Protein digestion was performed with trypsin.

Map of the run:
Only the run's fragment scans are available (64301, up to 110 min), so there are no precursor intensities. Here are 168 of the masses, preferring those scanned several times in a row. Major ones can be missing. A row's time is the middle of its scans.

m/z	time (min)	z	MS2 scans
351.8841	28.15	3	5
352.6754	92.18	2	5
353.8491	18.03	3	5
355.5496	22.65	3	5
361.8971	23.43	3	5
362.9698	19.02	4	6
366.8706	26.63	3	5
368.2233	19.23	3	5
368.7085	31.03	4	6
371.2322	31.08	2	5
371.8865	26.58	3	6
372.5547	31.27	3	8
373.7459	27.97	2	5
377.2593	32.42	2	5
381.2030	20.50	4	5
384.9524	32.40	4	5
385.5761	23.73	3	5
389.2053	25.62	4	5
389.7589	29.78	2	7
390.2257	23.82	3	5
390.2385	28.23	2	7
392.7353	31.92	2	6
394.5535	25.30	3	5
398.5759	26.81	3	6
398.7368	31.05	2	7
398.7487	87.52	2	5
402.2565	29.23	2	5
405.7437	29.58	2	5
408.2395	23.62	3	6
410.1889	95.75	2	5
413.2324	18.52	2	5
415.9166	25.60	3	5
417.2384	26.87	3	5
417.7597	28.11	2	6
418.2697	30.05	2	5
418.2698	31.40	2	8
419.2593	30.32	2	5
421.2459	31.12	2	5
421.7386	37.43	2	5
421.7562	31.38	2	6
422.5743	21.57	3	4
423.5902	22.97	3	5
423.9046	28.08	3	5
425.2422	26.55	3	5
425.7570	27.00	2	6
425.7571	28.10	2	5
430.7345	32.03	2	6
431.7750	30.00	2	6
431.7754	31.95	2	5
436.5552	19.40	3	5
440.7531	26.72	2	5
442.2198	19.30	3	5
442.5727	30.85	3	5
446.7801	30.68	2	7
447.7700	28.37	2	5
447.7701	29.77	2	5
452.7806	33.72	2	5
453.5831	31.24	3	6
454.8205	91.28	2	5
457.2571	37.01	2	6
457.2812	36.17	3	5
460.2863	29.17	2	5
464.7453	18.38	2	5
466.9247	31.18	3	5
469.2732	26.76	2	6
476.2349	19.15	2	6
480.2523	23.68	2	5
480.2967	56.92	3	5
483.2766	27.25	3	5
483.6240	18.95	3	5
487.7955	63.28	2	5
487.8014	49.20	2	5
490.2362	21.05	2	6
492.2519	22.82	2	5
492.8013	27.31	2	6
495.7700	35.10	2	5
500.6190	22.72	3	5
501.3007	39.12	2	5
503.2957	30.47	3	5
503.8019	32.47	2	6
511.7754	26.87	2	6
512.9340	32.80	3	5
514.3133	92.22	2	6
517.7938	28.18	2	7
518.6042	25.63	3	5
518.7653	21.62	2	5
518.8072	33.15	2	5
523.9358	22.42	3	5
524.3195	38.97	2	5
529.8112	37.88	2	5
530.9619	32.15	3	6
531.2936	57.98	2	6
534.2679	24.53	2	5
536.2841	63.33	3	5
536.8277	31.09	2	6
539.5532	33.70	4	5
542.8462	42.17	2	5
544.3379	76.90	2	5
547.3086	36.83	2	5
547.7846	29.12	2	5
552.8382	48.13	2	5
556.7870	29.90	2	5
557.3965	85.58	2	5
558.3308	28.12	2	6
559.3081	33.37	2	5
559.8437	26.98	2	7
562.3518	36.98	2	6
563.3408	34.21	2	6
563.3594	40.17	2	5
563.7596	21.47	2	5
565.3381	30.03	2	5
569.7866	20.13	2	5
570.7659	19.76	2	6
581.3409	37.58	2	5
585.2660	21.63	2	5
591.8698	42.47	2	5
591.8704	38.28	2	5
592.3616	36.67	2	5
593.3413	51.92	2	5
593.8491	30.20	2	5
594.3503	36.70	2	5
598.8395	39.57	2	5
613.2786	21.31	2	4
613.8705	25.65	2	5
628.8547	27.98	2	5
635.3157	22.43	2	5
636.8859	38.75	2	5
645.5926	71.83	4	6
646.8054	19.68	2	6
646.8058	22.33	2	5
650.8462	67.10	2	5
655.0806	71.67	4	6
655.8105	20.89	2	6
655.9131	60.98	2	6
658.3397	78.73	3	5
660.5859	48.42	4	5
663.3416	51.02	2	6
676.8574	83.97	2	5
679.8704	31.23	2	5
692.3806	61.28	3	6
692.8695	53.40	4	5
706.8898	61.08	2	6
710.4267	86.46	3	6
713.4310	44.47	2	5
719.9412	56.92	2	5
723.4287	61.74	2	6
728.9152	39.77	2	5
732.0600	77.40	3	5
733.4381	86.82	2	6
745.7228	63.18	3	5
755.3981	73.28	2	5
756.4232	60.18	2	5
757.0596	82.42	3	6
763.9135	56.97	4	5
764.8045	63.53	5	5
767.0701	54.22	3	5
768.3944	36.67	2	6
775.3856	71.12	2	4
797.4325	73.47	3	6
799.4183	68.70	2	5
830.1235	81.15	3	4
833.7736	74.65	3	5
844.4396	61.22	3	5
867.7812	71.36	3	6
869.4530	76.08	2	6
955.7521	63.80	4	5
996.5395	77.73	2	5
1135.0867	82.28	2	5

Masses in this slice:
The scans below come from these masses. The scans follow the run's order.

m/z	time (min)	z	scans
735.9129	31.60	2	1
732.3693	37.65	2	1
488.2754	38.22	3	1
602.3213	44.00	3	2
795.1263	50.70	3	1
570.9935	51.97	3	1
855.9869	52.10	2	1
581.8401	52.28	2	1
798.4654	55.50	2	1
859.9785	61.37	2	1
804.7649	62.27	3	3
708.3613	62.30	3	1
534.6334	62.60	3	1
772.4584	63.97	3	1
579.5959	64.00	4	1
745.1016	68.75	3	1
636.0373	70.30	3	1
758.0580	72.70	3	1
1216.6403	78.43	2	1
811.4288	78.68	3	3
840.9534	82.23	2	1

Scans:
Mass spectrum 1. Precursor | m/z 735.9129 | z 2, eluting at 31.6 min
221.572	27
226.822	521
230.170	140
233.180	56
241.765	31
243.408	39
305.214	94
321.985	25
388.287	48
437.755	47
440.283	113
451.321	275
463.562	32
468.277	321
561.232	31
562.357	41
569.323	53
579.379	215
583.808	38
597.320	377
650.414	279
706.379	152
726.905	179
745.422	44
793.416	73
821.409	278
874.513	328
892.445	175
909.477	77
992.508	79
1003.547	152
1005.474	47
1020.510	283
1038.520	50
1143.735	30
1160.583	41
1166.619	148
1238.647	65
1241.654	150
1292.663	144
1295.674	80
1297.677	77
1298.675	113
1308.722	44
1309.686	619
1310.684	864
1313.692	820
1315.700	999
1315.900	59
Sequence: (tmtpro)-YEHSAQK(tmtpro) (very likely, 95%)
Peak labels: {"451.321": "y1 +K(tmtpro)", "579.379": "y2 +Q", "650.414": "y3 +A", "874.513": "y5 +HS", "437.755": "y5²⁺", "1003.547": "y6 +E", "468.277": "b1 +(tmtpro)-Y", "597.320": "b2 +E", "821.409": "b4 +HS", "892.445": "b5 +A", "1020.510": "b6 +Q", "562.357": "y2-NH3", "440.283": "a1", "569.323": "a2", "706.379": "a3", "793.416": "a4", "992.508": "a6", "726.905": "p-H2O²⁺", "305.214": "whole tag"}

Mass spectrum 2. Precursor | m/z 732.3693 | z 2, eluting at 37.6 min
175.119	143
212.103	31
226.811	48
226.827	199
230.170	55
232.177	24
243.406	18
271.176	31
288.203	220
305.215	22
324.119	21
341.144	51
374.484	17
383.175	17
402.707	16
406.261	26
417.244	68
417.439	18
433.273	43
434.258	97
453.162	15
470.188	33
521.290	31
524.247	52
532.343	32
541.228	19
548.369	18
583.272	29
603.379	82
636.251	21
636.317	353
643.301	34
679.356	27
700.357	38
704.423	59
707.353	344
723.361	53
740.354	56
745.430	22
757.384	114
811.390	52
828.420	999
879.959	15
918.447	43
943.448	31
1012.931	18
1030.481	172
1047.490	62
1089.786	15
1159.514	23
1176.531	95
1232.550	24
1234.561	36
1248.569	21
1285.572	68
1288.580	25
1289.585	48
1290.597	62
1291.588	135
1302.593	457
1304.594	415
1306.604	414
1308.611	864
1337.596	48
Sequence: (tmtpro)-ESDAPNEELR (near certain, 99%)
Peak labels: {"175.119": "y1 +R", "288.203": "y2 +L", "417.244": "y3 +E", "757.384": "y6 +PNE", "828.420": "y7 +A", "943.448": "y8 +D", "1030.481": "y9 +S", "434.258": "b1 +(tmtpro)-E", "521.290": "b2 +S", "636.317": "b3 +D", "707.353": "b4 +A", "918.447": "b6 +PN", "1047.490": "b7 +E", "1176.531": "b8 +E", "271.176": "y2-NH3", "643.301": "y5-NH3", "740.354": "y6-NH3", "811.390": "y7-NH3", "1159.514": "b8-NH3", "406.261": "a1", "679.356": "a4", "723.361": "p-H2O²⁺", "212.103": "internal-PN", "341.144": "internal-PNE", "470.188": "internal-PNEE", "583.272": "internal-PNEEL", "305.215": "whole tag"}

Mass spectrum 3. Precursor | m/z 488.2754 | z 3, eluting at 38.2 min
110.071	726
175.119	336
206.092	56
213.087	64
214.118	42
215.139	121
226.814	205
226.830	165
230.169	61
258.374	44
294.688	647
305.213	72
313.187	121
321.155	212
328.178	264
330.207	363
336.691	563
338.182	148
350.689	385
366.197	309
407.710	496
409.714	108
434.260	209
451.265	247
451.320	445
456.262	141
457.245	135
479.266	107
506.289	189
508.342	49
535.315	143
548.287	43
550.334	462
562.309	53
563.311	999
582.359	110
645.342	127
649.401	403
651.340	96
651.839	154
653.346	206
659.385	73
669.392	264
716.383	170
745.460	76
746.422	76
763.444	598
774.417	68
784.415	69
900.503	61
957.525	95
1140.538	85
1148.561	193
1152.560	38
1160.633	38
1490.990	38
Sequence: (tmtpro)-SNGHNVVIYR (near certain, 99%)
Peak labels: {"175.119": "y1 +R", "338.182": "y2 +Y", "451.265": "y3 +I", "550.334": "y4 +V", "649.401": "y5 +V", "763.444": "y6 +N", "900.503": "y7 +H", "957.525": "y8 +G", "479.266": "y8²⁺", "506.289": "b2 +(tmtpro)-SN", "563.311": "b3 +G", "350.689": "b4²⁺ +H", "407.710": "b5²⁺ +N", "457.245": "b6²⁺ +V", "321.155": "y2-NH3", "746.422": "y6-NH3", "535.315": "a3", "214.118": "internal-NV", "313.187": "internal-NVV", "110.071": "imm H", "305.213": "whole tag"}

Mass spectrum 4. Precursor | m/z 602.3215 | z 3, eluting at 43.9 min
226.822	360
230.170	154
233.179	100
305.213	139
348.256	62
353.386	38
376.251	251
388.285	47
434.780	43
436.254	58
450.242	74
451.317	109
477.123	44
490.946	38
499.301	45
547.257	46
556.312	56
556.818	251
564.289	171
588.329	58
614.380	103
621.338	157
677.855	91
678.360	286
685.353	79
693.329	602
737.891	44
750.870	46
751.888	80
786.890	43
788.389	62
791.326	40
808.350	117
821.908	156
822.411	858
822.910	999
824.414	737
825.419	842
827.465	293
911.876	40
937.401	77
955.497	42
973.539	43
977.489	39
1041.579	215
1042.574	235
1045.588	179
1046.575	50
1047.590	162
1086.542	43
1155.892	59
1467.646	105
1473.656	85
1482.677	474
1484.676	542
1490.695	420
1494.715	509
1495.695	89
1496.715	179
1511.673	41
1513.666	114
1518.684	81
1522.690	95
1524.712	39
Sequence: (tmtpro)-MK(tmtpro)EDENFQR (near certain, 99%)
Peak labels: {"450.242": "y3 +FQR", "564.289": "y4 +N", "693.329": "y5 +E", "808.350": "y6 +D", "937.401": "y7 +E", "685.353": "y8²⁺ +K(tmtpro)", "436.254": "b1 +(tmtpro)-M", "434.780": "b2²⁺ +K(tmtpro)", "499.301": "b3²⁺ +E", "556.818": "b4²⁺ +D", "621.338": "b5²⁺ +E", "678.360": "b6²⁺ +N", "751.888": "b7²⁺ +F", "547.257": "y4-NH3", "791.326": "y6-NH3", "305.213": "whole tag"}

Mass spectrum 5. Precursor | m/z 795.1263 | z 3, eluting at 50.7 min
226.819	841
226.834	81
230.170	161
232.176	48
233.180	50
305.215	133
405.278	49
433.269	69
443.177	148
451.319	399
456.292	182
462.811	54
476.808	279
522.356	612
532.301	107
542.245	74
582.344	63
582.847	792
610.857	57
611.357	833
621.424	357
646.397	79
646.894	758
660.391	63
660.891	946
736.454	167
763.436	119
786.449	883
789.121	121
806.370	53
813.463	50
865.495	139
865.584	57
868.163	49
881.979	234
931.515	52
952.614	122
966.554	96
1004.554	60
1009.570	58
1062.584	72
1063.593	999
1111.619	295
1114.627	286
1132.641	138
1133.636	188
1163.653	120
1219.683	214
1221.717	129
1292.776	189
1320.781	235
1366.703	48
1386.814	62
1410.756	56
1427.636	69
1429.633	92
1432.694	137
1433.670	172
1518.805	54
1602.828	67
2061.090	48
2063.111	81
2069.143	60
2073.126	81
Sequence: (tmtpro)-QK(tmtpro)SPDGVPTEDVAK(tmtpro) (near certain, 99%)
Peak labels: {"451.319": "y1 +K(tmtpro)", "522.356": "y2 +A", "621.424": "y3 +V", "736.454": "y4 +D", "865.495": "y5 +E", "966.554": "y6 +T", "1063.593": "y7 +P", "532.301": "y7²⁺", "1219.683": "y9 +GV", "1518.805": "y12 +SPD", "433.269": "b1 +(tmtpro)-Q", "865.584": "b2 +K(tmtpro)", "952.614": "b3 +S", "476.808": "b3²⁺", "582.847": "b5²⁺ +PD", "1221.717": "b6 +G", "611.357": "b6²⁺", "1320.781": "b7 +V", "660.891": "b7²⁺", "881.979": "b11²⁺", "931.515": "b12²⁺ +V", "405.278": "a1", "1292.776": "a7", "789.121": "p-H2O³⁺", "443.177": "internal-PTED", "542.245": "internal-PTEDV", "305.215": "whole tag"}

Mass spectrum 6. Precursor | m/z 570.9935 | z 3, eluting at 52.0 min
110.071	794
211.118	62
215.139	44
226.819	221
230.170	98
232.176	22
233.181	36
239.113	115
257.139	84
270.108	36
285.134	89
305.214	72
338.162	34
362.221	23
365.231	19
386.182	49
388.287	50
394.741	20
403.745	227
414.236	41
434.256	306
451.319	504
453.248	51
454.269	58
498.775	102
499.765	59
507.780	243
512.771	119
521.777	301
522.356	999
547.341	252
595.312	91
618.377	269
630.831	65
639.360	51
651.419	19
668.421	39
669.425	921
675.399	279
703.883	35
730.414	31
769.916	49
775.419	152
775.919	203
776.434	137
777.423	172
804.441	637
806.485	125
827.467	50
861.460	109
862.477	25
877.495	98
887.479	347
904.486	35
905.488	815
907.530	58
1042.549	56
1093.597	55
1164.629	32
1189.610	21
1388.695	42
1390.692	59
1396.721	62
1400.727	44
Sequence: (tmtpro)-EIAGETHFAK(tmtpro) (near certain, 99%)
Peak labels: {"451.319": "y1 +K(tmtpro)", "522.356": "y2 +A", "669.425": "y3 +F", "806.485": "y4 +H", "403.745": "y4²⁺", "907.530": "y5 +T", "454.269": "y5²⁺", "1093.597": "y7 +GE", "1164.629": "y8 +A", "639.360": "y9²⁺ +I", "434.256": "b1 +(tmtpro)-E", "547.341": "b2 +I", "618.377": "b3 +A", "675.399": "b4 +G", "804.441": "b5 +E", "905.488": "b6 +T", "1042.549": "b7 +H", "521.777": "b7²⁺", "1189.610": "b8 +F", "595.312": "b8²⁺", "630.831": "b9²⁺ +A", "651.419": "y3-H2O", "887.479": "b6-H2O", "512.771": "b7-H2O²⁺", "877.495": "a6", "211.118": "internal-TH-CO", "239.113": "internal-TH", "257.139": "internal-HF-CO", "285.134": "internal-HF", "386.182": "internal-THF", "110.071": "imm H", "305.214": "whole tag"}

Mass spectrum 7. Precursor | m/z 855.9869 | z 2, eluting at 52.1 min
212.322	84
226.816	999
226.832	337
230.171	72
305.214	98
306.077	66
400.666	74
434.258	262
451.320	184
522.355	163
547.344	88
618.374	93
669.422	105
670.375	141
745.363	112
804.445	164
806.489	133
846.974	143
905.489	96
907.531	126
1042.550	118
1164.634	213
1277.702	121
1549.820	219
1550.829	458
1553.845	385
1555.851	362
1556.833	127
Same neutral mass as scan 6, in a different charge state and at about the same time. Shared peaks include that scan's b6, b7, y1, y2, y3, y4, y5 and y8.
Sequence: (tmtpro)-EIAGETHFAK(tmtpro) (near certain, 99%)
Peak labels: {"451.320": "y1 +K(tmtpro)", "522.355": "y2 +A", "669.422": "y3 +F", "806.489": "y4 +H", "907.531": "y5 +T", "1164.634": "y8 +AGE", "1277.702": "y9 +I", "434.258": "b1 +(tmtpro)-E", "547.344": "b2 +I", "618.374": "b3 +A", "804.445": "b5 +GE", "905.489": "b6 +T", "1042.550": "b7 +H", "846.974": "p-H2O²⁺", "305.214": "whole tag"}

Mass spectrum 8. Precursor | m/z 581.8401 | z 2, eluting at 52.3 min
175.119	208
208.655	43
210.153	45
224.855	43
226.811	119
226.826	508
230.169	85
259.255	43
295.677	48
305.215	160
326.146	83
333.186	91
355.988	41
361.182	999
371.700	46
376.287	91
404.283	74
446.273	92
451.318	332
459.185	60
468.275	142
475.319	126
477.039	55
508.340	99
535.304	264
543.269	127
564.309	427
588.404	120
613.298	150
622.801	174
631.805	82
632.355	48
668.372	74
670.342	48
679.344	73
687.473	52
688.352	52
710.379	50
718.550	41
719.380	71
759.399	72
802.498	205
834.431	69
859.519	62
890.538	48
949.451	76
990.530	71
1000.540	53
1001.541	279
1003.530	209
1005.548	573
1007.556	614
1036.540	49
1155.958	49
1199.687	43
Sequence: (tmtpro)-VALVDGQ(deam)R (near certain, 99%)
Peak labels: {"175.119": "y1 +R", "361.182": "y3 +GQ(deam)", "759.399": "y7", "404.283": "b1 +(tmtpro)-V", "475.319": "b2 +A", "588.404": "b3 +L", "687.473": "b4 +V", "802.498": "b5 +D", "859.519": "b6 +G", "459.185": "y4-NH3", "376.287": "a1", "305.215": "whole tag"}

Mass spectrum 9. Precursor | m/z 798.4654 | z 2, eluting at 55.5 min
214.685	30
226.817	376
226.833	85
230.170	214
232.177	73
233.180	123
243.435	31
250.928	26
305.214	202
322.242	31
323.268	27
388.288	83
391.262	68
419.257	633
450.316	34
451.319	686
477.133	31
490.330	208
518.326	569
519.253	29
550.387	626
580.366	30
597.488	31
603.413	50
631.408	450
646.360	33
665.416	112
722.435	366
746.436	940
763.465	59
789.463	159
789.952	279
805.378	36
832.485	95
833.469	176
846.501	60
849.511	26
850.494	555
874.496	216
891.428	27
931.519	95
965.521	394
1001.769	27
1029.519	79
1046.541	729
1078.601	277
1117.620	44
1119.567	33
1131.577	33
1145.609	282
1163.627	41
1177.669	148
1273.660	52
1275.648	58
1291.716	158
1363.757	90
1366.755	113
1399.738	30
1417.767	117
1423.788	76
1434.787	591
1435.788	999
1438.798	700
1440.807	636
Sequence: (tmtpro)-NVLDQGDVK(tmtpro) (near certain, 99%)
Peak labels: {"451.319": "y1 +K(tmtpro)", "550.387": "y2 +V", "665.416": "y3 +D", "722.435": "y4 +G", "850.494": "y5 +Q", "965.521": "y6 +D", "1078.601": "y7 +L", "1177.669": "y8 +V", "419.257": "b1 +(tmtpro)-N", "518.326": "b2 +V", "631.408": "b3 +L", "746.436": "b4 +D", "874.496": "b5 +Q", "931.519": "b6 +G", "1046.541": "b7 +D", "1145.609": "b8 +V", "832.485": "y5-H2O", "833.469": "y5-NH3", "1029.519": "b7-NH3", "391.262": "a1", "490.330": "a2", "603.413": "a3", "846.501": "a5", "1117.620": "a8", "789.463": "p-H2O²⁺", "789.952": "p-NH3²⁺", "305.214": "whole tag"}

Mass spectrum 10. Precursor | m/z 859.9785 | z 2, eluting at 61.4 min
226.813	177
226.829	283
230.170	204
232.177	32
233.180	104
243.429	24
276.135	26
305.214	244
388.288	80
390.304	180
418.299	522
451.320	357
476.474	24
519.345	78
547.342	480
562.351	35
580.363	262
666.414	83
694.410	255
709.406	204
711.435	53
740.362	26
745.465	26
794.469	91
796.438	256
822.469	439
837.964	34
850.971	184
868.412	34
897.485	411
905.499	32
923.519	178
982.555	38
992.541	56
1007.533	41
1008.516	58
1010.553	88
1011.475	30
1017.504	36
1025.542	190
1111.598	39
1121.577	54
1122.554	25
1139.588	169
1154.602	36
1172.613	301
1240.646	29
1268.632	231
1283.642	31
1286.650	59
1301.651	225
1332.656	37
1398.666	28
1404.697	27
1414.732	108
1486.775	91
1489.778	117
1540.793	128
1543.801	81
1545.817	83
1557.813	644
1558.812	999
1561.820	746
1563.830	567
Sequence: (tmtpro)-LEFQTSEEK(tmtpro) (near certain, 99%)
Peak labels: {"451.320": "y1 +K(tmtpro)", "580.363": "y2 +E", "709.406": "y3 +E", "796.438": "y4 +S", "897.485": "y5 +T", "1025.542": "y6 +Q", "1172.613": "y7 +F", "1301.651": "y8 +E", "418.299": "b1 +(tmtpro)-L", "547.342": "b2 +E", "694.410": "b3 +F", "822.469": "b4 +Q", "923.519": "b5 +T", "1010.553": "b6 +S", "1139.588": "b7 +E", "1268.632": "b8 +E", "562.351": "y2-H2O", "1007.533": "y6-H2O", "1008.516": "y6-NH3", "1154.602": "y7-H2O", "1283.642": "y8-H2O", "905.499": "b5-H2O", "992.541": "b6-H2O", "1121.577": "b7-H2O", "390.304": "a1", "519.345": "a2", "666.414": "a3", "794.469": "a4", "982.555": "a6", "1111.598": "a7", "1240.646": "a8", "850.971": "p-H2O²⁺", "276.135": "internal-FQ", "305.214": "whole tag"}

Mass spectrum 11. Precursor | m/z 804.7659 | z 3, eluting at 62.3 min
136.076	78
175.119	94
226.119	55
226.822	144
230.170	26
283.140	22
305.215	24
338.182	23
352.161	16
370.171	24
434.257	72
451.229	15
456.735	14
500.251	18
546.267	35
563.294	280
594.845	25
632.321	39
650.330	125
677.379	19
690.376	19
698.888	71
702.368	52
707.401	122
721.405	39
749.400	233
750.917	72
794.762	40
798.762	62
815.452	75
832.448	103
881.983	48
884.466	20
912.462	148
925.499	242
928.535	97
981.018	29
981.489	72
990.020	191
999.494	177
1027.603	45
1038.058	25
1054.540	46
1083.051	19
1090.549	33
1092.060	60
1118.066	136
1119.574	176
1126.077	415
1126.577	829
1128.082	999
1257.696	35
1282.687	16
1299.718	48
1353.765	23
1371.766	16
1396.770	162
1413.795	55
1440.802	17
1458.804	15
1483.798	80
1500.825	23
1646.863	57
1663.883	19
Sequence: (tmtpro)-EESVYSPQGSVLLRPQYR (near certain, 99%)
Peak labels: {"175.119": "y1 +R", "338.182": "y2 +Y", "594.845": "y10²⁺", "1413.795": "y12 +PQ", "707.401": "y12²⁺", "1500.825": "y13 +S", "750.917": "y13²⁺", "1663.883": "y14 +Y", "832.448": "y14²⁺", "881.983": "y15²⁺ +V", "990.020": "y17²⁺ +ES", "434.257": "b1 +(tmtpro)-E", "563.294": "b2 +E", "650.330": "b3 +S", "749.400": "b4 +V", "912.462": "b5 +Y", "999.494": "b6 +S", "925.499": "b14²⁺", "1038.058": "b16²⁺ +PQ", "546.267": "y4-NH3", "702.368": "y5-NH3", "815.452": "y6-NH3", "928.535": "y7-NH3", "1027.603": "y8-NH3", "1299.718": "y11-NH3", "1396.770": "y12-NH3", "698.888": "y12-NH3²⁺", "1483.798": "y13-NH3", "1646.863": "y14-NH3", "981.018": "y17-H2O²⁺", "632.321": "b3-H2O", "981.489": "b6-H2O", "721.405": "a4", "884.466": "a5", "798.762": "p-H2O³⁺", "226.119": "internal-PQ", "283.140": "internal-PQG", "370.171": "internal-SPQG", "136.076": "imm Y", "305.215": "whole tag"}

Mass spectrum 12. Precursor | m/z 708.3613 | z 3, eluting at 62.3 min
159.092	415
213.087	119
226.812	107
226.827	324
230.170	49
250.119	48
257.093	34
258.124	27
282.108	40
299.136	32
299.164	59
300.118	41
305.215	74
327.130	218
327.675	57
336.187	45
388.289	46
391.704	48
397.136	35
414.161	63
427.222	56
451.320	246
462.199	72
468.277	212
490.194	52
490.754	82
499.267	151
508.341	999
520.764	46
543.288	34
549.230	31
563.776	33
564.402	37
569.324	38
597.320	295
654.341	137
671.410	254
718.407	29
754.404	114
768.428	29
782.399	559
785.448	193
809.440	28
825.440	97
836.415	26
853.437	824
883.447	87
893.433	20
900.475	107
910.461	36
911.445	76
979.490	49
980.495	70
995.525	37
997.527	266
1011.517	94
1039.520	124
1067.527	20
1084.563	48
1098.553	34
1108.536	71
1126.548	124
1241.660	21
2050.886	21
Sequence: (tmtpro)-YEGQAWSPDNYGK(tmtpro) (near certain, 99%)
Peak labels: {"451.320": "y1 +K(tmtpro)", "508.341": "y2 +G", "671.410": "y3 +Y", "785.448": "y4 +N", "900.475": "y5 +D", "997.527": "y6 +P", "499.267": "y6²⁺", "1084.563": "y7 +S", "468.277": "b1 +(tmtpro)-Y", "597.320": "b2 +E", "654.341": "b3 +G", "782.399": "b4 +Q", "853.437": "b5 +A", "1039.520": "b6 +W", "1126.548": "b7 +S", "768.428": "y4-NH3", "883.447": "y5-NH3", "980.495": "y6-NH3", "490.754": "y6-NH3²⁺", "1067.527": "y7-NH3", "836.415": "b5-NH3", "1108.536": "b7-H2O", "569.324": "a2", "754.404": "a4", "825.440": "a5", "1011.517": "a6", "1098.553": "a7", "213.087": "internal-PD", "258.124": "internal-AW", "282.108": "internal-SPD-H2O", "300.118": "internal-SPD", "327.130": "internal-PDN", "414.161": "internal-SPDN", "490.194": "internal-PDNY", "159.092": "imm W", "305.215": "whole tag"}

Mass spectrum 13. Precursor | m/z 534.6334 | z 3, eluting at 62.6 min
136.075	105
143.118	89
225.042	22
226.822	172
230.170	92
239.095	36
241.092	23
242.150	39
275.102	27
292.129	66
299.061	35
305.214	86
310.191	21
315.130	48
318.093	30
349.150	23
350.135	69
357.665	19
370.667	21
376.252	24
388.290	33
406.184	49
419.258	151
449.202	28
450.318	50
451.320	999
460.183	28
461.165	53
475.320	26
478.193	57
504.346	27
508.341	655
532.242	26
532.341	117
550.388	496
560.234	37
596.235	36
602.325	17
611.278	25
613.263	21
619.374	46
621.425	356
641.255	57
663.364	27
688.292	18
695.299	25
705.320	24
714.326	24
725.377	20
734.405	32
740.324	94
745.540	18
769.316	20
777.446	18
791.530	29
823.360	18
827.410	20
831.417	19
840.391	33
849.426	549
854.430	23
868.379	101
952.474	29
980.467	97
Sequence: YQGEYVAGLAVK(tmtpro) (near certain, 99%)
Peak labels: {"451.320": "y1 +K(tmtpro)", "550.388": "y2 +V", "621.425": "y3 +A", "791.530": "y5 +GL", "292.129": "b2 +YQ", "349.150": "b3 +G", "478.193": "b4 +E", "641.255": "b5 +Y", "740.324": "b6 +V", "868.379": "b8 +AG", "275.102": "b2-NH3", "460.183": "b4-H2O", "461.165": "b4-NH3", "613.263": "a5", "840.391": "a8", "242.150": "internal-AGL", "315.130": "internal-QGE", "350.135": "internal-GEY", "449.202": "internal-GEYV", "136.075": "imm Y", "305.214": "whole tag"}

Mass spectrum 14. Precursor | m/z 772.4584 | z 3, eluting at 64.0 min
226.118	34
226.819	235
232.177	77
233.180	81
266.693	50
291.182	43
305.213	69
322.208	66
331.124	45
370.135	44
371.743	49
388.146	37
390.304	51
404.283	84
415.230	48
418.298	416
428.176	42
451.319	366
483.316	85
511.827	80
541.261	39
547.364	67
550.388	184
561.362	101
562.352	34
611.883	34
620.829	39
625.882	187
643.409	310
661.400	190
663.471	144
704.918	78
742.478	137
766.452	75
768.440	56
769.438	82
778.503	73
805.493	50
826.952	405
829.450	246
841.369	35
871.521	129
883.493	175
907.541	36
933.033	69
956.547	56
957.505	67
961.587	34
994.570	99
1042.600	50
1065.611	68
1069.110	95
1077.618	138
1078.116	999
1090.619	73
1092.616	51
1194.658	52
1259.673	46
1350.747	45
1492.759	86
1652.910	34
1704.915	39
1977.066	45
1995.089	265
Sequence: (tmtpro)-VK(tmtpro)EGVEASEDLVK(tmtpro) (near certain, 99%)
Peak labels: {"451.319": "y1 +K(tmtpro)", "550.388": "y2 +V", "663.471": "y3 +L", "778.503": "y4 +D", "907.541": "y5 +E", "994.570": "y6 +S", "1065.611": "y7 +A", "1194.658": "y8 +E", "1350.747": "y10 +GV", "956.547": "y12²⁺ +K(tmtpro)E", "404.283": "b1 +(tmtpro)-V", "483.316": "b3²⁺ +K(tmtpro)E", "511.827": "b4²⁺ +G", "561.362": "b5²⁺ +V", "625.882": "b6²⁺ +E", "661.400": "b7²⁺ +A", "704.918": "b8²⁺ +S", "769.438": "b9²⁺ +E", "1652.910": "b10 +D", "826.952": "b10²⁺", "883.493": "b11²⁺ +L", "933.033": "b12²⁺ +V", "766.452": "p-H2O³⁺", "305.213": "whole tag"}

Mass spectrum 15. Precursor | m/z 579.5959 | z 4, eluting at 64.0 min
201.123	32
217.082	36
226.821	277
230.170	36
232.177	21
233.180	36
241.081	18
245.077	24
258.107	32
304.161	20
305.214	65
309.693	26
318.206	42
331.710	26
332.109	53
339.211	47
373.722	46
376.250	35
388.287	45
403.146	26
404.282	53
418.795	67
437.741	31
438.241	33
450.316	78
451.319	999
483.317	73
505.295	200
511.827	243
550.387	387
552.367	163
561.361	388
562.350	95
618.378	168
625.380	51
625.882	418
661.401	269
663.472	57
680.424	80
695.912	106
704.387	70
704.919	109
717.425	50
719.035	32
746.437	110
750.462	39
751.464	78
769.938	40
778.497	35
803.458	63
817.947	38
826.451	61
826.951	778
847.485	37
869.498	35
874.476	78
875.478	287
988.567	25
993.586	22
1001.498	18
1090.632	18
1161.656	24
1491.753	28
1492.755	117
The same neutral mass as scan 14, at another charge and at about the same time. The peaks in common include scan 14's b6²⁺, b7²⁺, b8²⁺, b10²⁺, y1, y2, y3 and y4.
Sequence: (tmtpro)-VK(tmtpro)EGVEASEDLVK(tmtpro) (near certain, 99%)
Peak labels: {"451.319": "y1 +K(tmtpro)", "550.387": "y2 +V", "663.472": "y3 +L", "778.497": "y4 +D", "404.282": "b1 +(tmtpro)-V", "418.795": "b2²⁺ +K(tmtpro)", "483.317": "b3²⁺ +E", "511.827": "b4²⁺ +G", "561.361": "b5²⁺ +V", "625.882": "b6²⁺ +E", "661.401": "b7²⁺ +A", "704.919": "b8²⁺ +S", "826.951": "b10²⁺ +ED", "695.912": "b8-H2O²⁺", "817.947": "b10-H2O²⁺", "217.082": "internal-SE", "245.077": "internal-ED", "332.109": "internal-SED", "403.146": "internal-ASED", "562.350": "internal-K(tmtpro)E", "305.214": "whole tag"}

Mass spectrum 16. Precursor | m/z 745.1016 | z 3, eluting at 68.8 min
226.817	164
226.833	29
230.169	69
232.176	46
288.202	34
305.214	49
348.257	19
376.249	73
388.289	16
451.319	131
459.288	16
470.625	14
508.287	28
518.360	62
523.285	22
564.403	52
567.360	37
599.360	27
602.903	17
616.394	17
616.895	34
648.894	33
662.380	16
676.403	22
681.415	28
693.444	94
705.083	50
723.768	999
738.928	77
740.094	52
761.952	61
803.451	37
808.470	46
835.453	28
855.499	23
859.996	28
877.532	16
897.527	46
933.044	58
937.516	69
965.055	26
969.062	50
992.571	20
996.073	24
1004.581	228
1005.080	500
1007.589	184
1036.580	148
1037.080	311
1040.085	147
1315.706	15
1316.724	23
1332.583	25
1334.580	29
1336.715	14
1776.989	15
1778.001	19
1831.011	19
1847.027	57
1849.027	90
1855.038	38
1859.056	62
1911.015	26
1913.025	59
Sequence: (tmtpro)-AM(ox)IEK(tmtpro)VEDELK(tmtpro) (near certain, 99%)
Peak labels: {"451.319": "y1 +K(tmtpro)", "564.403": "y2 +L", "693.444": "y3 +E", "808.470": "y4 +D", "937.516": "y5 +E", "1036.580": "y6 +V", "376.249": "b1 +(tmtpro)-A", "523.285": "b2 +M(ox)", "599.360": "b5²⁺ +IEK(tmtpro)", "648.894": "b6²⁺ +V", "835.453": "b9²⁺ +EDE", "459.288": "b2-CH4SO", "348.257": "a1", "723.768": "p-CH4SO³⁺", "305.214": "whole tag"}

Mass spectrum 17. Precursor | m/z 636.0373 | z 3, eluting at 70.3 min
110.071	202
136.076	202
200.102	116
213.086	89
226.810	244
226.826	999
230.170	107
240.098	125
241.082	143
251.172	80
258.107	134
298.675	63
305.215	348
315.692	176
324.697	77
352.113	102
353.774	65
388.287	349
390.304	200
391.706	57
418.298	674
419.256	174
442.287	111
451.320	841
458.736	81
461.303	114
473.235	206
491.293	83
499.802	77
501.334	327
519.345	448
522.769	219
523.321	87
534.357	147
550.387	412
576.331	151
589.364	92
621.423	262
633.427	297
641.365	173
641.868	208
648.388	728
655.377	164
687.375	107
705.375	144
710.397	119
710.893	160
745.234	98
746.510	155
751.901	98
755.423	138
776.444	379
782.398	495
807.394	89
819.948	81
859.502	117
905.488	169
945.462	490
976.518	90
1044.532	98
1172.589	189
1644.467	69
Relative to scan 13, this peptide measures about 304.21 Da heavier. The peaks in common include that scan's y1, y2 and y3. Moved by the same mass: that scan's b4 to 782.398, b5 to 945.462, b6 to 1044.532, b8 to 1172.589.
Sequence: (tmtpro)-YQGEYVAGLAVK(tmtpro) (near certain, 99%)
Peak labels: {"451.320": "y1 +K(tmtpro)", "550.387": "y2 +V", "621.423": "y3 +A", "782.398": "b4", "945.462": "b5 +Y", "1044.532": "b6 +V", "1172.589": "b8 +AG", "136.076": "imm Y", "305.215": "whole tag"}

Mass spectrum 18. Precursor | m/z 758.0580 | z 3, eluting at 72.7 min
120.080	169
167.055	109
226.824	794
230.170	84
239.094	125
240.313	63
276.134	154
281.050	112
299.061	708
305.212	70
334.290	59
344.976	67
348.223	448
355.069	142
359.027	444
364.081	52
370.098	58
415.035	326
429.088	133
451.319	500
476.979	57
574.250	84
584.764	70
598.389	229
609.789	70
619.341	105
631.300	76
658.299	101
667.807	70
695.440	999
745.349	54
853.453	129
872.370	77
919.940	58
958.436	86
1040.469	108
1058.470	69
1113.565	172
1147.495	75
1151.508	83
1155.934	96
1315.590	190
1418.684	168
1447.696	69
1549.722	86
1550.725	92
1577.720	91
Sequence: FQDEEVQRDVSIMPFK(tmtpro) (very likely, 85%); else none of these (long shot, 15%)
Peak labels: {"451.319": "y1 +K(tmtpro)", "598.389": "y2 +F", "695.440": "y3 +P", "348.223": "y3²⁺", "276.134": "b2 +FQ", "1147.495": "b9", "574.250": "b9²⁺", "1577.720": "b13", "1315.590": "b11-H2O", "658.299": "b11-H2O²⁺", "1549.722": "a13", "120.080": "imm F", "305.212": "whole tag", "1550.725": "a13 13C"}

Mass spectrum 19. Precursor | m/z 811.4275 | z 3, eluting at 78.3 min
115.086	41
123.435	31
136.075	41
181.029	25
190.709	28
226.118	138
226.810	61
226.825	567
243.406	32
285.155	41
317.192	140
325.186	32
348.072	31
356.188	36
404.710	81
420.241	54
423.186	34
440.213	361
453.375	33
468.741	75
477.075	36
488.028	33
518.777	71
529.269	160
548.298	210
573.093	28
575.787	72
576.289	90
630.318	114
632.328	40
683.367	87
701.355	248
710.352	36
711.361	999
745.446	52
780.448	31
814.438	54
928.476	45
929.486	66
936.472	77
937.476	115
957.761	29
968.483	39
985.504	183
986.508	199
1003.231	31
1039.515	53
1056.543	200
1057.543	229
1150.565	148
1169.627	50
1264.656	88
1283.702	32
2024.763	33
Sequence: (tmtpro)-DQYPQVDLIAGNLATPDAAR (near certain, 99%)
Peak labels: {"317.192": "y3 +AAR", "529.269": "y5 +PD", "630.318": "y6 +T", "701.355": "y7 +A", "814.438": "y8 +L", "928.476": "y9 +N", "985.504": "y10 +G", "1056.543": "y11 +A", "1169.627": "y12 +I", "420.241": "b1 +(tmtpro)-D", "548.298": "b2 +Q", "711.361": "b3 +Y", "936.472": "b5 +PQ", "1150.565": "b7 +VD", "968.483": "y10-NH3", "1039.515": "y11-NH3", "683.367": "a3", "226.118": "internal-PQ", "285.155": "internal-GNL", "325.186": "internal-PQV", "440.213": "internal-PQVD", "136.075": "imm Y", "986.508": "y10 13C", "1057.543": "y11 13C"}

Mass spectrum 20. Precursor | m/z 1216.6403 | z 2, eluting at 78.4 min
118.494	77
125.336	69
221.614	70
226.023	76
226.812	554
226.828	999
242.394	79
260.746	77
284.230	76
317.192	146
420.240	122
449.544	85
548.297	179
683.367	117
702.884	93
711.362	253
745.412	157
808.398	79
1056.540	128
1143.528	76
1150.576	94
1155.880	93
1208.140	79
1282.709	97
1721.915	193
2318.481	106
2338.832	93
Same neutral mass as scan 19, at another charge and at about the same time. Recurring here: that scan's b1, b2, b3, b7, y3 and y11.
Sequence: (tmtpro)-DQYPQVDLIAGNLATPDAAR (very likely, 90%)
Peak labels: {"317.192": "y3 +AAR", "1056.540": "y11", "1282.709": "y13 +LI", "1721.915": "y17", "420.240": "b1 +(tmtpro)-D", "548.297": "b2 +Q", "711.362": "b3 +Y", "1150.576": "b7", "683.367": "a3"}

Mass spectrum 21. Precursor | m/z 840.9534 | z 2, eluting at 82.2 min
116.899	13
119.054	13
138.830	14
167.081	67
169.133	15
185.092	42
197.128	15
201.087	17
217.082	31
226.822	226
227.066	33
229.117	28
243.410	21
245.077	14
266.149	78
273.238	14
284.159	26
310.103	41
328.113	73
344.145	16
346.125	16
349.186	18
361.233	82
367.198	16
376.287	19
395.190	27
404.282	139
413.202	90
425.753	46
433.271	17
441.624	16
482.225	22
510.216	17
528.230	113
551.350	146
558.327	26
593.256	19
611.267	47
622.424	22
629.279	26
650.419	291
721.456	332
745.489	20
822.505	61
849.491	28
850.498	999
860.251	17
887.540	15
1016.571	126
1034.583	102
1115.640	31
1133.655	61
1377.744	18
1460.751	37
Sequence: (tmtpro)-VFVAEPSVEDTIA (near certain, 99%)
Peak labels: {"404.282": "b1 +(tmtpro)-V", "551.350": "b2 +F", "650.419": "b3 +V", "721.456": "b4 +A", "850.498": "b5 +E", "1034.583": "b7 +PS", "1133.655": "b8 +V", "1016.571": "b7-H2O", "1115.640": "b8-H2O", "1460.751": "b11-H2O", "376.287": "a1", "622.424": "a3", "822.505": "a5", "167.081": "internal-PS-H2O", "185.092": "internal-PS", "201.087": "internal-AE", "217.082": "internal-DT", "227.066": "internal-ED-H2O", "229.117": "internal-VE", "245.077": "internal-ED", "266.149": "internal-PSV-H2O", "284.159": "internal-PSV", "328.113": "internal-EDT-H2O", "344.145": "internal-VED", "346.125": "internal-EDT", "413.202": "internal-EPSV", "528.230": "internal-PSVED", "629.279": "internal-PSVEDT"}

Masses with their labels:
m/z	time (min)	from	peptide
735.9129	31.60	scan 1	(tmtpro)-YEHSAQK(tmtpro)
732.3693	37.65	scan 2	(tmtpro)-ESDAPNEELR
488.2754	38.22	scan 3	(tmtpro)-SNGHNVVIYR
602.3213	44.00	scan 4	(tmtpro)-MK(tmtpro)EDENFQR
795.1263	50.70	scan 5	(tmtpro)-QK(tmtpro)SPDGVPTEDVAK(tmtpro)
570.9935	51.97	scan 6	(tmtpro)-EIAGETHFAK(tmtpro)
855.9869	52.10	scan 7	(tmtpro)-EIAGETHFAK(tmtpro)
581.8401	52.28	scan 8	(tmtpro)-VALVDGQ(deam)R
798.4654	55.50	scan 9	(tmtpro)-NVLDQGDVK(tmtpro)
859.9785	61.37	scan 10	(tmtpro)-LEFQTSEEK(tmtpro)
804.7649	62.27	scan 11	(tmtpro)-EESVYSPQGSVLLRPQYR
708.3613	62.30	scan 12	(tmtpro)-YEGQAWSPDNYGK(tmtpro)
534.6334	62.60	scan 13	YQGEYVAGLAVK(tmtpro)
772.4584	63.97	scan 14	(tmtpro)-VK(tmtpro)EGVEASEDLVK(tmtpro)
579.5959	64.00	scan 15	(tmtpro)-VK(tmtpro)EGVEASEDLVK(tmtpro)
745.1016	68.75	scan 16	(tmtpro)-AM(ox)IEK(tmtpro)VEDELK(tmtpro)
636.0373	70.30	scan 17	(tmtpro)-YQGEYVAGLAVK(tmtpro)
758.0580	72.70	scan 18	FQDEEVQRDVSIMPFK(tmtpro)
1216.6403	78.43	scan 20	(tmtpro)-DQYPQVDLIAGNLATPDAAR
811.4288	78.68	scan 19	(tmtpro)-DQYPQVDLIAGNLATPDAAR
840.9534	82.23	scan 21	(tmtpro)-VFVAEPSVEDTIA